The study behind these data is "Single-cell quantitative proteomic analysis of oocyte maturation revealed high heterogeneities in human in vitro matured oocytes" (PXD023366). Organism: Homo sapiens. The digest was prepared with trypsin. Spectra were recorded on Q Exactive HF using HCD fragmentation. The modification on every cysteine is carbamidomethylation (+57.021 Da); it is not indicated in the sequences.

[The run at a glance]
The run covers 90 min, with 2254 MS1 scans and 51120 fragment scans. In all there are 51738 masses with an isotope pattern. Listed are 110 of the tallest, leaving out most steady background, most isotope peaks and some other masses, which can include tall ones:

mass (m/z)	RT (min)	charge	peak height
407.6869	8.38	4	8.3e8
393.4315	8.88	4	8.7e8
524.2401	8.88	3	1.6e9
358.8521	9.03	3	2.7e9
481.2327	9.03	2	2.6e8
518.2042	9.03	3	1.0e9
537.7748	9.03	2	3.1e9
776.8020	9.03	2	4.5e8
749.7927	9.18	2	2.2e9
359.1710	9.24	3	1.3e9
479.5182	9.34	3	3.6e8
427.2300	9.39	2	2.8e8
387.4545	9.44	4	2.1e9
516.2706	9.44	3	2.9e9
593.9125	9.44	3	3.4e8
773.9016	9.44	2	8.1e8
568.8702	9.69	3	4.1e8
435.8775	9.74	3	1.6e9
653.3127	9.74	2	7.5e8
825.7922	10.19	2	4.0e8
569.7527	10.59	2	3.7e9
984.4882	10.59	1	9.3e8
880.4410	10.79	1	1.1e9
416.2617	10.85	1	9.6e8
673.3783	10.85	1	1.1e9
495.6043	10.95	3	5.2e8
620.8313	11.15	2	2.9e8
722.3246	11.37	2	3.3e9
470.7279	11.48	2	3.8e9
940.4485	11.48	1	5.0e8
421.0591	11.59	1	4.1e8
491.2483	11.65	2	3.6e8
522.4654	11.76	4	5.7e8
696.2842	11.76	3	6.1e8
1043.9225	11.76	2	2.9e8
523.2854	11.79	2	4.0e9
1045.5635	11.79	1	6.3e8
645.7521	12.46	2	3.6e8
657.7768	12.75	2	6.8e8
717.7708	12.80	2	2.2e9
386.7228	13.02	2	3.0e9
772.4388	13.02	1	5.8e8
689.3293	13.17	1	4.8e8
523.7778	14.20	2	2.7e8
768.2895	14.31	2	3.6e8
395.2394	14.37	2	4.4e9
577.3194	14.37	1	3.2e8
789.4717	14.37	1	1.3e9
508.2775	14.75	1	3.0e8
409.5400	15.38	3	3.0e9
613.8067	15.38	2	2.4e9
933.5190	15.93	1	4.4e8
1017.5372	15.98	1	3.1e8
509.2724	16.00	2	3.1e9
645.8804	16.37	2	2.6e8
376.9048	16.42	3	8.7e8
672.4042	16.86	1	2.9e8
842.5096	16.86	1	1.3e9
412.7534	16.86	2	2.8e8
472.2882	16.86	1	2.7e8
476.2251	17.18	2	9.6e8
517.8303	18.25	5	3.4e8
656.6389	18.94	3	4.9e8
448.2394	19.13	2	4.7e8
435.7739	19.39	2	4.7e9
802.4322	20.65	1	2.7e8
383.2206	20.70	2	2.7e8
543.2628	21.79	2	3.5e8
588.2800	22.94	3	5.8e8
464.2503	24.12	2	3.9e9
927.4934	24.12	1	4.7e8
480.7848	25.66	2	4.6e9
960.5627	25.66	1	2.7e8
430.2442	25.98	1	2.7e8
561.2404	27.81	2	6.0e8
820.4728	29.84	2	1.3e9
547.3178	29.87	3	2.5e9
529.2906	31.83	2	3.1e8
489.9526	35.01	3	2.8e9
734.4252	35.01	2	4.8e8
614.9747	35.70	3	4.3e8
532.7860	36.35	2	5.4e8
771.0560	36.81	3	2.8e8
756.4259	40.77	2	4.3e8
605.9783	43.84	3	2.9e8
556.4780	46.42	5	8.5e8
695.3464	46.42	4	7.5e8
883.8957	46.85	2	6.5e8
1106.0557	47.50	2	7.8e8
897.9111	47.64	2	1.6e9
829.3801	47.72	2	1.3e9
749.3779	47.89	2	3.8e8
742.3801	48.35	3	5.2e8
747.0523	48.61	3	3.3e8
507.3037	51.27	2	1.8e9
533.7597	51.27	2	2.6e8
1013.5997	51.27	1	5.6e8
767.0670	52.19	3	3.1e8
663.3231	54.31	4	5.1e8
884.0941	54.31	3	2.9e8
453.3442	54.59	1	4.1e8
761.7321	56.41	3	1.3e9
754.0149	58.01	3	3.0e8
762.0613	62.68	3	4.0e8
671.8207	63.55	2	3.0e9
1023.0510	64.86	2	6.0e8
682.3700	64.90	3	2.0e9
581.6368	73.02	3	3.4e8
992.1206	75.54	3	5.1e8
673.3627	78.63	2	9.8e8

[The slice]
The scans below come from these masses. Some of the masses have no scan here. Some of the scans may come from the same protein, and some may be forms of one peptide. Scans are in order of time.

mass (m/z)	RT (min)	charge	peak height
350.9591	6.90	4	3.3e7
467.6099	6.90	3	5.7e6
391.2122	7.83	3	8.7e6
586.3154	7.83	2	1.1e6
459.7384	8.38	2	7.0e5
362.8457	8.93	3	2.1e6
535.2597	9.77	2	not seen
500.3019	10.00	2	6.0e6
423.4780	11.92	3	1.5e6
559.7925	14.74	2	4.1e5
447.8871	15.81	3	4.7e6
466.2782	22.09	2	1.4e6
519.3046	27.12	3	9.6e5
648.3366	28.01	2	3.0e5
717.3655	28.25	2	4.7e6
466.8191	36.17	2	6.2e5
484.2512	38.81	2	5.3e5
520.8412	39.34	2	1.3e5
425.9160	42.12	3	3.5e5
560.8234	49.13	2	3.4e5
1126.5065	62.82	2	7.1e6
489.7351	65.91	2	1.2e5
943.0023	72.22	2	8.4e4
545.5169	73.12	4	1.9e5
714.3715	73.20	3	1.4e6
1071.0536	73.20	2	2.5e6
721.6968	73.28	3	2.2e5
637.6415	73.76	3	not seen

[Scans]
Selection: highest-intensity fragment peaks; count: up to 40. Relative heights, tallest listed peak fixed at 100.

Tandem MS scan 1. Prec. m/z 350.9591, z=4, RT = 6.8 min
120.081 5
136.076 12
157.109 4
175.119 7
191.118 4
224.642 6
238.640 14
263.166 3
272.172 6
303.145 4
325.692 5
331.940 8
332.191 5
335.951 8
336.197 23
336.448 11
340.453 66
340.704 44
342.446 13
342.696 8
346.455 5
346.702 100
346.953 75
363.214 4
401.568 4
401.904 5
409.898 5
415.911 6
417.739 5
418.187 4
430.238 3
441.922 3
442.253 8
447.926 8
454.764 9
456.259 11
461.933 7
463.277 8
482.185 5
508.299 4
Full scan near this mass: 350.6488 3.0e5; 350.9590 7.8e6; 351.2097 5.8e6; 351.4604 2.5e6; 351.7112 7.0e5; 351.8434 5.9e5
Peptide candidates:
1. YRRPFRPRPR - very likely
Protein: Y-box-binding protein 2 (YBX2, Q9Y2T7)
Peak annotations: imm(F) (120.081); imm(Y) (136.076); y1-H2O (157.109); y1 (175.119); b3 2+ (238.640); y4 2+ (263.166); y2 (272.172); b2-NH3 (303.145); precursor-H2O 4+ (346.455); precursor-NH3 4+ (346.702); precursor-NH3 4+ isotope (346.953); b6-NH3 2+ (430.238); y7-NH3 2+ (454.764); y7 2+ (463.277); y4-NH3 (508.299)

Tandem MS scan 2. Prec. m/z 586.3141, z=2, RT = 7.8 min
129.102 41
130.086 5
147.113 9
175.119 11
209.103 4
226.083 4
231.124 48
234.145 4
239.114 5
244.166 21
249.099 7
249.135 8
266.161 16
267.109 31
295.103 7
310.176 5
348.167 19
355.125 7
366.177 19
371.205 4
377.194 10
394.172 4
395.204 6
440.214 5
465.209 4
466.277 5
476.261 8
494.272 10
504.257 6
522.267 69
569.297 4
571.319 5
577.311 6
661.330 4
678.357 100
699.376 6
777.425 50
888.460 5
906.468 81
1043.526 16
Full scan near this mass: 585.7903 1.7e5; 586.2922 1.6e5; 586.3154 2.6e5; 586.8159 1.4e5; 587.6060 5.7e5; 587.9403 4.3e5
Peptide candidates:
1. KHEVPVYGSR - near certain
Protein: Transducin-like enhancer protein 7 (TLE7, A0A1W2PR48)
Peak annotations: y1 (175.119); int HE-CO (239.114); int HE-H2O (249.099); b2-NH3 (249.135); b2 (266.161); int HE (267.109); int HEV-H2O (348.167); int HEV (366.177); b3-H2O (377.194); b3 (395.204); y4-NH3 (465.209); a4 (466.277); b4-H2O (476.261); b4 (494.272); y9 2+ (522.267); precursor-H2O 2+ (577.311); y6-NH3 (661.330); y6 (678.357); y7 (777.425); y8-H2O (888.460); y8 (906.468); y9 (1043.526)

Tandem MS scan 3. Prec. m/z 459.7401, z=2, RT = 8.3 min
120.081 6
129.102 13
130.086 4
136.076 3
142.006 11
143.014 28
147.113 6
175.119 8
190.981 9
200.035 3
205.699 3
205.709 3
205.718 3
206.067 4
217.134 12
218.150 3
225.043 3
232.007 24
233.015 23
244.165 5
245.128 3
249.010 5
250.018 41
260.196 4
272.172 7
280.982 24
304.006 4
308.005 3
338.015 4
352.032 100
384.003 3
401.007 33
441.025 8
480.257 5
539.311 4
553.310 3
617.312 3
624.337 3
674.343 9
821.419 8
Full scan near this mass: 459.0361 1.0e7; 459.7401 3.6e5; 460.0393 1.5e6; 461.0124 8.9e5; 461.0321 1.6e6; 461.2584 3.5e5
Peptide candidates:
1. PFSTQNPK - likely
Protein: Presequence protease, mitochondrial (PITRM1, Q5JRX3), if the peptide is right
Peak annotations: imm(F) (120.081); y1-H2O (129.102); y1-NH3 (130.086); y1 (147.113); a2 (217.134); y2 (244.165); b2 (245.128); y6 (674.343); y7 (821.419)

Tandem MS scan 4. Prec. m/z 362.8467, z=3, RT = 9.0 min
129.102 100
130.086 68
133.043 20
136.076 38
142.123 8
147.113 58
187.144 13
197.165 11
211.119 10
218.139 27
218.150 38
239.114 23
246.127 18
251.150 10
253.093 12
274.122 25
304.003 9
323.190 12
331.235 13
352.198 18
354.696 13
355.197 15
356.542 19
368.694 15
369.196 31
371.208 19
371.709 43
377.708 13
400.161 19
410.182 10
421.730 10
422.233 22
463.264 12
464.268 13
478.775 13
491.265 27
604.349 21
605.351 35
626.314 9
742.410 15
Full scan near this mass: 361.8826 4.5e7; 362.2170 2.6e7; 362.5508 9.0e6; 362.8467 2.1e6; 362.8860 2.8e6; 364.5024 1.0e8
Peptide candidates: no peptide assigned

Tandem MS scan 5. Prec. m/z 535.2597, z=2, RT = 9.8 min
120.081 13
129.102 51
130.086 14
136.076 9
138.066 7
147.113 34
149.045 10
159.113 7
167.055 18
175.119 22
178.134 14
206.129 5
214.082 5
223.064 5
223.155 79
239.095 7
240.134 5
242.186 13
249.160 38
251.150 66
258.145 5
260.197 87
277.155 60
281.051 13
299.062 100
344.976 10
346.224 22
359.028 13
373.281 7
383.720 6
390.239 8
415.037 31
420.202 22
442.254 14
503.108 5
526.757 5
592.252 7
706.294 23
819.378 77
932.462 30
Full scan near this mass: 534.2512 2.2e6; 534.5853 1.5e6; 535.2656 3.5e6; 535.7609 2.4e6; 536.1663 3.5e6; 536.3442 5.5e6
Peptide candidates:
1. HLLNGDNMR - very likely
Protein: Presequence protease, mitochondrial (PITRM1, Q5JRX3)
Peak annotations: y1 (175.119); a2 (223.155); b2 (251.150); b3-H2O (346.224); y3 (420.202); y5 (592.252); y6 (706.294); y7 (819.378); y8 (932.462)

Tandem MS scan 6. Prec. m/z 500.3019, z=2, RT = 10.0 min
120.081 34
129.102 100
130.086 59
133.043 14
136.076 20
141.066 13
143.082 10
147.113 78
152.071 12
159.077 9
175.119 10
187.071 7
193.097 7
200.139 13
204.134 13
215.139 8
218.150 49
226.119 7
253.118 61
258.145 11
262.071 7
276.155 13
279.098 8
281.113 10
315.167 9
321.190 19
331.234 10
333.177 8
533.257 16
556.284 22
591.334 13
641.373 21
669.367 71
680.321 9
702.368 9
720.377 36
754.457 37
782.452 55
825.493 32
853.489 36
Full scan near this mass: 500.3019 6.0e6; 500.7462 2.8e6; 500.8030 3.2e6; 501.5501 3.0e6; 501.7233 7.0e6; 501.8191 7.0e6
Peptide candidates:
1. LRDNGLLAK - near certain
Protein: Ornithine aminotransferase, mitochondrial (OAT, P04181)
Peak annotations: y1-H2O (129.102); y1-NH3 (130.086); y1 (147.113); y2-H2O (200.139); y2 (218.150); y3 (331.234); b5 (556.284); a6 (641.373); b6 (669.367); a7 (754.457); b7 (782.452); a8 (825.493); b8 (853.489)

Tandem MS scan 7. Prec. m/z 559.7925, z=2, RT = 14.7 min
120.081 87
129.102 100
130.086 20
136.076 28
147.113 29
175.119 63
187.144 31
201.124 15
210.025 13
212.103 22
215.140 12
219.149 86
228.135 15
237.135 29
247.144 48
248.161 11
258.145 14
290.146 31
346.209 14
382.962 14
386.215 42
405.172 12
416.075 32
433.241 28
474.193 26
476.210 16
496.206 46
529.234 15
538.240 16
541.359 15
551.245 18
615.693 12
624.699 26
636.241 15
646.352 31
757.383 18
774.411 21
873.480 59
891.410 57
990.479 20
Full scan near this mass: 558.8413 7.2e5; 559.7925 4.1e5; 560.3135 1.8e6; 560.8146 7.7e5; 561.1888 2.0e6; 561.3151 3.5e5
Peptide candidates:
1. KVSQWWER - very likely
Protein: Very-long-chain (3R)-3-hydroxyacyl-CoA dehydratase 3 (HACD3, Q9P035)
Peak annotations: y1 (175.119); y6 (891.410); y7 (990.479)

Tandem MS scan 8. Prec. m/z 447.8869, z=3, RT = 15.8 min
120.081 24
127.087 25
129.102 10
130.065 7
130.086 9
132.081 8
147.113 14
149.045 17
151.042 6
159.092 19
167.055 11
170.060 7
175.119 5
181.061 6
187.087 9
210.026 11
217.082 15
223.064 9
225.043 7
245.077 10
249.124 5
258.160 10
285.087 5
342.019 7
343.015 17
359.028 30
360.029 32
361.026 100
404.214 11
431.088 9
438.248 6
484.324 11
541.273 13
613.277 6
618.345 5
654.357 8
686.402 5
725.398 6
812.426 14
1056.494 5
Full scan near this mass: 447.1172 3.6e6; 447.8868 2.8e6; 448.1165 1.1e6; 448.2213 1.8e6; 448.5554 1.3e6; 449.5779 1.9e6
Peptide candidates:
1. VWDESALHAGEK - near certain
Protein: Transducin-like enhancer protein 7 (TLE7, A0A1W2PR48)
Peak annotations: y1-H2O (129.102); y1-NH3 (130.086); y1 (147.113); imm(W) (159.092); a2 (258.160); y4 (404.214); y5 (541.273); y11-NH3 2+ (613.277); y6 (654.357); y7 (725.398); y8 (812.426); y10 (1056.494)

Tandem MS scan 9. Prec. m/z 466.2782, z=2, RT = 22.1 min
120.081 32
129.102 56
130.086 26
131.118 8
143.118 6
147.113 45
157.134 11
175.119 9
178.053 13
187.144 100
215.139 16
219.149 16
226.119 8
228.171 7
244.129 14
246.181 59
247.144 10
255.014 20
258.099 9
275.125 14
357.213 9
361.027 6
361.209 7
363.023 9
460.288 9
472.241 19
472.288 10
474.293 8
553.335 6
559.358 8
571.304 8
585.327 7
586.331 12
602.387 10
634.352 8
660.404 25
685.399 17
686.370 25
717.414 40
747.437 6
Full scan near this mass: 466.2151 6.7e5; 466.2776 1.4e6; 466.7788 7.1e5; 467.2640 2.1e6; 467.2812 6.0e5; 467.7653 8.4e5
Peptide candidates:
1. VTEKEVVK - very likely
Protein: Periplakin (PPL, O60437)
Peak annotations: y1-H2O (129.102); y1-NH3 (130.086); y1 (147.113); y2-H2O (228.171); y2 (246.181); y6-H2O 2+ (357.213); y4 (474.293); y5 (602.387); b6 (686.370)

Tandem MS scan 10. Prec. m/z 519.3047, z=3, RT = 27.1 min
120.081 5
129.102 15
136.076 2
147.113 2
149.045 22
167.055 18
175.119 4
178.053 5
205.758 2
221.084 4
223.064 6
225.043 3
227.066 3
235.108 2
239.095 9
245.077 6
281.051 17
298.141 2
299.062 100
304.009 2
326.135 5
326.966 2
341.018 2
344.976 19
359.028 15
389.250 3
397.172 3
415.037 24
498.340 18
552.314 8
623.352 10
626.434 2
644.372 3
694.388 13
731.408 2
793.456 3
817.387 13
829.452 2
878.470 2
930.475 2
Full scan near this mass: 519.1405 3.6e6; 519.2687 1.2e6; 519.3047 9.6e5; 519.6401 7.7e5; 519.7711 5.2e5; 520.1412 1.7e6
Peptide candidates:
1. RIAEMTDIKPILR - very likely
Protein: Presequence protease, mitochondrial (PITRM1, Q5JRX3)
Peak annotations: y1 (175.119); y4 (498.340); y5 (626.434); b7 (817.387); b8 (930.475)
Probably mixed in: EDVAAYITR/2 at m/z 519.27, with b2 (245.077); y3 (389.250); y4 (552.314); y5 (623.352); y6 (694.388); y7 (793.456)

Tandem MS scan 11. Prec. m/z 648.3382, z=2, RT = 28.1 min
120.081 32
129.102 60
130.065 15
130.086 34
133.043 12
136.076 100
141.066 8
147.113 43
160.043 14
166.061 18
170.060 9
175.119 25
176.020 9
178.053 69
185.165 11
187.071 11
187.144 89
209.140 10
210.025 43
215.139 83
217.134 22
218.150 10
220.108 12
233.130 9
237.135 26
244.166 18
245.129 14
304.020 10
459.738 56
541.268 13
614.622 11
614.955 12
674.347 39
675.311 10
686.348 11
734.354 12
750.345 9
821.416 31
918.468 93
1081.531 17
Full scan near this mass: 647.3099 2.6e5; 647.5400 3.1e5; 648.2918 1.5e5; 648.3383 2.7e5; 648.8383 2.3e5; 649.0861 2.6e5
Peptide candidates:
1. TLYPFSTQNPK - near certain
Protein: Presequence protease, mitochondrial (PITRM1, Q5JRX3)
Peak annotations: imm(F) (120.081); y1-H2O (129.102); y1-NH3 (130.086); imm(Y) (136.076); y1 (147.113); a2 (187.144); b2 (215.139); int PF-CO (217.134); y2 (244.166); int PF (245.129); y8 2+ (459.738); y9 2+ (541.268); y6 (674.347); int PFSTQN (675.311); y7 (821.416); y8 (918.468); y9 (1081.531)

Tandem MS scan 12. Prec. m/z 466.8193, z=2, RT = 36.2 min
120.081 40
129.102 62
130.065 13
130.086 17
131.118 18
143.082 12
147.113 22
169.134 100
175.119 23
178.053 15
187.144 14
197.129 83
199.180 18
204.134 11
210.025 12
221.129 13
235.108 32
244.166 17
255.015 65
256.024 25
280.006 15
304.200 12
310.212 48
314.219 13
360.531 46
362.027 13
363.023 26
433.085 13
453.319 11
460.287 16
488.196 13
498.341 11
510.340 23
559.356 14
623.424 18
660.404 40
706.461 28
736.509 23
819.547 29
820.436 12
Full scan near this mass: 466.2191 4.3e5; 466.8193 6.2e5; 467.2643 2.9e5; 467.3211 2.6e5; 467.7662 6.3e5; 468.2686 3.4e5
Peptide candidates:
1. KKVIAVFK - toss-up
Protein: Midasin (MDN1, Q9NU22), if the peptide is right
Peak annotations: imm(F) (120.081); y1-H2O (129.102); y1-NH3 (130.086); y1 (147.113)
Probably mixed in: LCTVATLR/2 at m/z 467.26, with y1 (175.119); y4 (460.287); y5 (559.356); y6 (660.404); y7 (820.436)

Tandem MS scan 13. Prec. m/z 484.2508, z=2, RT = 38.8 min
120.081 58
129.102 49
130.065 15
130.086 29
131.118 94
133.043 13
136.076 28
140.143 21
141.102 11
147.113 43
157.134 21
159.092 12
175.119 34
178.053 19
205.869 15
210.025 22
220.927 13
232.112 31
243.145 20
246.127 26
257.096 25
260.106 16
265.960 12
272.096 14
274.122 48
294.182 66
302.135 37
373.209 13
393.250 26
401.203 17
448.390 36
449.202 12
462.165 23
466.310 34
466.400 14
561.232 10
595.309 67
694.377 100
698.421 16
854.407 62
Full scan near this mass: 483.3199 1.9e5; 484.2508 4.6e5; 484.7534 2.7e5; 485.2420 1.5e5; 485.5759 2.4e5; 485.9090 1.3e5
Peptide candidates:
1. LCVSDVFK - near certain
Protein: HBS1-like protein (HBS1L, Q9Y450)
Peak annotations: imm(F) (120.081); y1-H2O (129.102); y1-NH3 (130.086); imm(C(cam)) (133.043); y1 (147.113); int CV-CO (232.112); a2 (246.127); int CV (260.106); b2 (274.122); y2 (294.182); int VSD (302.135); y3 (393.250); int VSDV (401.203); int SDVF (449.202); int CVSD (462.165); y5 (595.309); y6 (694.377); y7 (854.407)

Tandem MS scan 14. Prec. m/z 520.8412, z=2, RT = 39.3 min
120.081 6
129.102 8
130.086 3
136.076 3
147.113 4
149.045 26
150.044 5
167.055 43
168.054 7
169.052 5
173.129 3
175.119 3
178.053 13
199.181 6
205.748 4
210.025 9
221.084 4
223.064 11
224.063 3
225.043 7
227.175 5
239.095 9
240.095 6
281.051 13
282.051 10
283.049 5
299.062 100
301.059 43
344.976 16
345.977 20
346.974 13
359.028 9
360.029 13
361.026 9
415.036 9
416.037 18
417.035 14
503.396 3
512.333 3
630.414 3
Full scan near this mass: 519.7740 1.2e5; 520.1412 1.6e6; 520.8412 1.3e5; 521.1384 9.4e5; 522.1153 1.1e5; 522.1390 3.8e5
Peptide candidates:
1. ILVVVLQEK - very likely
Protein: BCAS3 microtubule associated cell migration factor (BCAS3, Q9H6U6)
Peak annotations: y1-H2O (129.102); y1-NH3 (130.086); y1 (147.113); a2 (199.181); b2 (227.175); precursor-NH3 2+ (512.333)

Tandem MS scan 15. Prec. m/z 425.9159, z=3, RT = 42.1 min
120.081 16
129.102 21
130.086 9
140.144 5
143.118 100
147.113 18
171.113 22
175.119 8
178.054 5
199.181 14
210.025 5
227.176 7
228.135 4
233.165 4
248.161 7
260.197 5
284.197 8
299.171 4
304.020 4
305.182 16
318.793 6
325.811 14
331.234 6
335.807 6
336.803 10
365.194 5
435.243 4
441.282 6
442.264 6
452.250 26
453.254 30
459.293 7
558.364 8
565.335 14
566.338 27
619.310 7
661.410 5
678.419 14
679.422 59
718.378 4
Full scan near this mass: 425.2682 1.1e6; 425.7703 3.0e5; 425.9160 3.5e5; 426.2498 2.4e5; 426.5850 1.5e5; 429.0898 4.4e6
Peptide candidates:
1. IKFDDVVQAIK - near certain
Protein: 1-phosphatidylinositol 4,5-bisphosphate phosphodiesterase gamma-2 (PLCG2, P16885)
Peak annotations: imm(F) (120.081); y1-H2O (129.102); y1-NH3 (130.086); y1 (147.113); y2 (260.197); y3 (331.234); y8-H2O 2+ (435.243); y4-H2O (441.282); y4-NH3 (442.264); y4 (459.293); y5 (558.364); b5 (619.310); b6 (718.378)
Probably mixed in: GILLFGTK/2 at m/z 424.77, with b2 (171.113); y2 (248.161); b3 (284.197); y3 (305.182); y4 (452.250); y5 (565.335); y6 (678.419)

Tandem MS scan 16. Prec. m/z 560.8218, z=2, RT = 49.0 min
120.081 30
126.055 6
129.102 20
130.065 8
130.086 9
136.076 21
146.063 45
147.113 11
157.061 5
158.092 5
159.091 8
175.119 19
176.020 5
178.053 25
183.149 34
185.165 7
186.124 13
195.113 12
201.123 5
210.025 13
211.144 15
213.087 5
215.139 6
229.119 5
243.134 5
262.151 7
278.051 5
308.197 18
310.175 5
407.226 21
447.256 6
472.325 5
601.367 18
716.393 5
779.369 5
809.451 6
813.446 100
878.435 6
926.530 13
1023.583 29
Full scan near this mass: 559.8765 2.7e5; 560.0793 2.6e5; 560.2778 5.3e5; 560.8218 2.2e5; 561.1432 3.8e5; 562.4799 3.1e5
Peptide candidates:
1. PPIPDEVVVR - near certain
Protein: Transducin-like enhancer protein 7 (TLE7, A0A1W2PR48)
Peak annotations: y1-NH3 (158.092); y1 (175.119); int PI-CO (183.149); b2 (195.113); int EV-CO (201.123); int PI (211.144); int PD (213.087); int EV (229.119); b3 (308.197); y7 2+ (407.226); y4 (472.325); y5 (601.367); y6 (716.393); y7 (813.446); y8 (926.530); y9 (1023.583)

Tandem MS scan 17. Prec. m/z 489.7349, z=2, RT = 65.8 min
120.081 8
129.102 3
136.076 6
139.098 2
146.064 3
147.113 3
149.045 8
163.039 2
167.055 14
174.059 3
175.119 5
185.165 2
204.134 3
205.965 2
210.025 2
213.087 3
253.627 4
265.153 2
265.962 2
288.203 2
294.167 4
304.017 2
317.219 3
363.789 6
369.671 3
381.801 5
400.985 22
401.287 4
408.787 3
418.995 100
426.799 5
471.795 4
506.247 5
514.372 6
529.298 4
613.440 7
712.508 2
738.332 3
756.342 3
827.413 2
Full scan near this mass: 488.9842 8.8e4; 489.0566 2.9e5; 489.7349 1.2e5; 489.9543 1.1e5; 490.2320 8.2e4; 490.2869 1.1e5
Peptide candidates:
1. [Acetyl]-MEFPDLGK - very likely
Protein: AN1-type zinc finger protein 2A (ZFAND2A, Q8N6M9)
Peak annotations: imm(F) (120.081); y1-H2O (129.102); a1 (146.064); y1 (147.113); b1 (174.059); y2 (204.134); y5 2+ (265.153); y3 (317.219); y5 (529.298)
Probably mixed in: RHPDYSVVLLLR/3 at m/z 489.95, with y1 (175.119); y2 (288.203); b2 (294.167); y3 (401.287); b4 (506.247); y4 (514.372); y5 (613.440); y6 (712.508); b6 (756.342)

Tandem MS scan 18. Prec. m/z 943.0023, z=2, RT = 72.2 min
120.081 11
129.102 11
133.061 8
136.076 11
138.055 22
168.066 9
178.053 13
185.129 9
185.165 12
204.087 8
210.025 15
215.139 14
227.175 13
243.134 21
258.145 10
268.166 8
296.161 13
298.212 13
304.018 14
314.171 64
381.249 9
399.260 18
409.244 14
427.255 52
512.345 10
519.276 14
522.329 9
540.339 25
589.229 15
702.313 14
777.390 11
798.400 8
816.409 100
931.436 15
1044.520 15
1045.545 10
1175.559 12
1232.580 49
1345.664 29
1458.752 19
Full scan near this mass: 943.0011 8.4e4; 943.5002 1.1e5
Peptide candidates:
1. ELAILLGMLDPAEKDEK - near certain
Protein: Peroxiredoxin-6 (PRDX6, P30041)
Peak annotations: y1-H2O (129.102); int LA (185.129); a2 (215.139); int IL (227.175); b2 (243.134); y2-H2O (258.145); b3-H2O (296.161); int LAI (298.212); b3 (314.171); a4 (399.260); b4-H2O (409.244); b4 (427.255); a5 (512.345); y4 (519.276); b5-H2O (522.329); b5 (540.339); y7-H2O (798.400); y7 (816.409); y8 (931.436); y9 (1044.520); y10 (1175.559); y11 (1232.580); y12 (1345.664); y13 (1458.752)

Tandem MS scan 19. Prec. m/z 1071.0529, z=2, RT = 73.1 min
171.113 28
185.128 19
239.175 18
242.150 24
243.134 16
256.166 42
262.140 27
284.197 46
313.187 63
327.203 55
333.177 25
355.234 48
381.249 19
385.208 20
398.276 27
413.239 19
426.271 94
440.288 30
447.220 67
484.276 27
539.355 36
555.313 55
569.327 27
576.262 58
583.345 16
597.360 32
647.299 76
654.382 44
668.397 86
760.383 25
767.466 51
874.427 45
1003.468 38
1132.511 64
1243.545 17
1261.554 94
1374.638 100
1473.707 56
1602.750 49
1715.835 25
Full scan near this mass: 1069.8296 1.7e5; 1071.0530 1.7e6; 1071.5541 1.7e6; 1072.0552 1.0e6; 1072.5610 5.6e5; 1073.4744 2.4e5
Peptide candidates:
1. VAIAALEVLEEENLAENADK - near certain
Protein: Ornithine aminotransferase, mitochondrial (OAT, P04181)
Peak annotations: b2 (171.113); int AI (185.128); int LE (243.134); int AIA (256.166); y2 (262.140); b3 (284.197); int AIAA (327.203); y3 (333.177); b4 (355.234); int AALE (385.208); a5 (398.276); int ALEV (413.239); b5 (426.271); y4 (447.220); b6 (539.355); y5 (576.262); y6 (647.299); b7 (668.397); y7 (760.383); b8 (767.466); y8 (874.427); y9 (1003.468); y10 (1132.511); y11-H2O (1243.545); y11 (1261.554); y12 (1374.638); y13 (1473.707); y14 (1602.750); y15 (1715.835)

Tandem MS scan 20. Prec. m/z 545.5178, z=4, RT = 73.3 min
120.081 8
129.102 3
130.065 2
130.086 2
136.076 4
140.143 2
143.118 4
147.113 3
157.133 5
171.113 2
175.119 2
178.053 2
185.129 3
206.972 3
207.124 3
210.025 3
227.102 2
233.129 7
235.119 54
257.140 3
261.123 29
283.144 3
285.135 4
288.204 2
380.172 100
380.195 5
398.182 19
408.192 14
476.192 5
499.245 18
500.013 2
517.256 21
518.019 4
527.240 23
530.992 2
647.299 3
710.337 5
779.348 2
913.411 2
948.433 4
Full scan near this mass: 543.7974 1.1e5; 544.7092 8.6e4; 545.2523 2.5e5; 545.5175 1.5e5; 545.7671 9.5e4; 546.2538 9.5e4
Peptide candidates:
1. VAIAALEVLEEENLAENADK plus a calcium ion in place of two protons (+37.947 Da), site not determined - toss-up
Protein: Ornithine aminotransferase, mitochondrial (OAT, P04181), if the peptide is right
Peak annotations: y1-H2O (129.102); y1-NH3 (130.086); a2 (143.118); y1 (147.113); b2 (171.113); y6 (647.299); y17 2+ (948.433)

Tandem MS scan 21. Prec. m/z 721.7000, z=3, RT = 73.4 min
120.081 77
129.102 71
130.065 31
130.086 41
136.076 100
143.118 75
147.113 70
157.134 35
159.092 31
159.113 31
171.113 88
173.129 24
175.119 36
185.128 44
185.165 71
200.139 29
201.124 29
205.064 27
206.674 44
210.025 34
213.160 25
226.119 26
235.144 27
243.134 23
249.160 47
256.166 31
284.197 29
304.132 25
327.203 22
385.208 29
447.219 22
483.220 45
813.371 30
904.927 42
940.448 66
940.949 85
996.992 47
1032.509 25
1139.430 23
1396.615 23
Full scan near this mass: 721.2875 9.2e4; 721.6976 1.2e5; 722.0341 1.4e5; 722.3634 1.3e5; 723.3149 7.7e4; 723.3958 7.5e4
Peptide candidates:
1. VAIAALEVLEEENLAENADK, carrying a sodium ion in place of a proton (+21.982 Da) at an undetermined site - toss-up
Protein: Ornithine aminotransferase, mitochondrial (OAT, P04181), if the peptide is right
Peak annotations: y1-H2O (129.102); y1-NH3 (130.086); a2 (143.118); y1 (147.113); b2 (171.113); int AIA (256.166); b3 (284.197); int AIAA (327.203); int AALE (385.208); y4 (447.219); y16 2+ (904.927); y17 2+ (940.448); y17 2+ isotope (940.949); y18 2+ (996.992); y19 2+ (1032.509); y12 (1396.615)

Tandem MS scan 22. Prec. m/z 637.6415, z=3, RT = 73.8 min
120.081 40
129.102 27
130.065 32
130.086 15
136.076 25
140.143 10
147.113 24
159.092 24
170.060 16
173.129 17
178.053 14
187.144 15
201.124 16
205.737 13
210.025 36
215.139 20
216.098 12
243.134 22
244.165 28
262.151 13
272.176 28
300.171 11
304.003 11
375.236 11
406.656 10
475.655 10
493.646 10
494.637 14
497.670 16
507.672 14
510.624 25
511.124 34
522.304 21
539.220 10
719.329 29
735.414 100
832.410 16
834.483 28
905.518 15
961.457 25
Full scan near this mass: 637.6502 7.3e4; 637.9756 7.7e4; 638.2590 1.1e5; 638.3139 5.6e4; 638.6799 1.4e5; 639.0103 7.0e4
Peptide candidates:
1. WLSDECTNAVVNFLSR - very likely
Protein: Enoyl-CoA delta isomerase 2 (ECI2, O75521)
Peak annotations: imm(F) (120.081); imm(W) (159.092); y2 (262.151); a2 (272.176); b2 (300.171); y3 (375.236); y4 (522.304); y6 (735.414); y7 (834.483); y8 (905.518)

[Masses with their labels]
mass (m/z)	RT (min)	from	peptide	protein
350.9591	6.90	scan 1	YRRPFRPRPR	YBX2
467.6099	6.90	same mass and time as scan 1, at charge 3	YRRPFRPRPR	YBX2
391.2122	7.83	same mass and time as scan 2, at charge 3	KHEVPVYGSR	TLE7
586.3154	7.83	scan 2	KHEVPVYGSR	TLE7
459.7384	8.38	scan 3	PFSTQNPK (uncertain)	PITRM1, if the peptide is right
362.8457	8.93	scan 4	unassigned	-
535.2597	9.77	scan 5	HLLNGDNMR	PITRM1
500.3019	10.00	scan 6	LRDNGLLAK	OAT
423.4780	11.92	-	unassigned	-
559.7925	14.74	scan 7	KVSQWWER	HACD3
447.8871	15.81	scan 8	VWDESALHAGEK	TLE7
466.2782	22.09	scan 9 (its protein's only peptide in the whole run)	VTEKEVVK	PPL (rests on one peptide)
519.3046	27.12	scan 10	RIAEMTDIKPILR	PITRM1
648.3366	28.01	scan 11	TLYPFSTQNPK	PITRM1
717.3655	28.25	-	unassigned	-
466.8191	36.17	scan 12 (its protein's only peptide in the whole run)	KKVIAVFK (uncertain)	MDN1, if the peptide is right (rests on one peptide)
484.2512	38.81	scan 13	LCVSDVFK	HBS1L
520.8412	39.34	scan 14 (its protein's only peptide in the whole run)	ILVVVLQEK	BCAS3 (rests on one peptide)
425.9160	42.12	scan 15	IKFDDVVQAIK	PLCG2
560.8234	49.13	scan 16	PPIPDEVVVR	TLE7
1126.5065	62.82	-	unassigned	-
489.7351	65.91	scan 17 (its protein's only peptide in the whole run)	[Acetyl]-MEFPDLGK	ZFAND2A (rests on one peptide)
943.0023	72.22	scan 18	ELAILLGMLDPAEKDEK	PRDX6
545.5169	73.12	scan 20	VAIAALEVLEEENLAENADK + a calcium ion in place of two protons (+37.947 Da) (site open) (only a guess)	OAT, if the peptide is right
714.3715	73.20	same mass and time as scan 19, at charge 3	VAIAALEVLEEENLAENADK	OAT
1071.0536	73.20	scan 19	VAIAALEVLEEENLAENADK	OAT
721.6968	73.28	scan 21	VAIAALEVLEEENLAENADK with a sodium ion in place of a proton (+21.982 Da); the site is not settled (only a guess)	OAT, if the peptide is right
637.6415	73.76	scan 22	WLSDECTNAVVNFLSR	ECI2

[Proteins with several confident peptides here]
- Scans 2, 8 and 16: 3 peptides of Transducin-like enhancer protein 7 (TLE7, A0A1W2PR48). These scans cover residues 132-141, 183-194 and 285-294 of its 441 residues.
- Scans 5, 10 and 11: 3 peptides of Presequence protease, mitochondrial (PITRM1, Q5JRX3). These scans cover residues 144-154, 751-763 and 771-779 of its 1037 residues. Scan 3 may belong here too.
- Scans 6 and 19: 2 peptides of Ornithine aminotransferase, mitochondrial (OAT, P04181). These scans cover residues 332-351 and 397-405 of its 439 residues. Scans 20 and 21 may belong here too.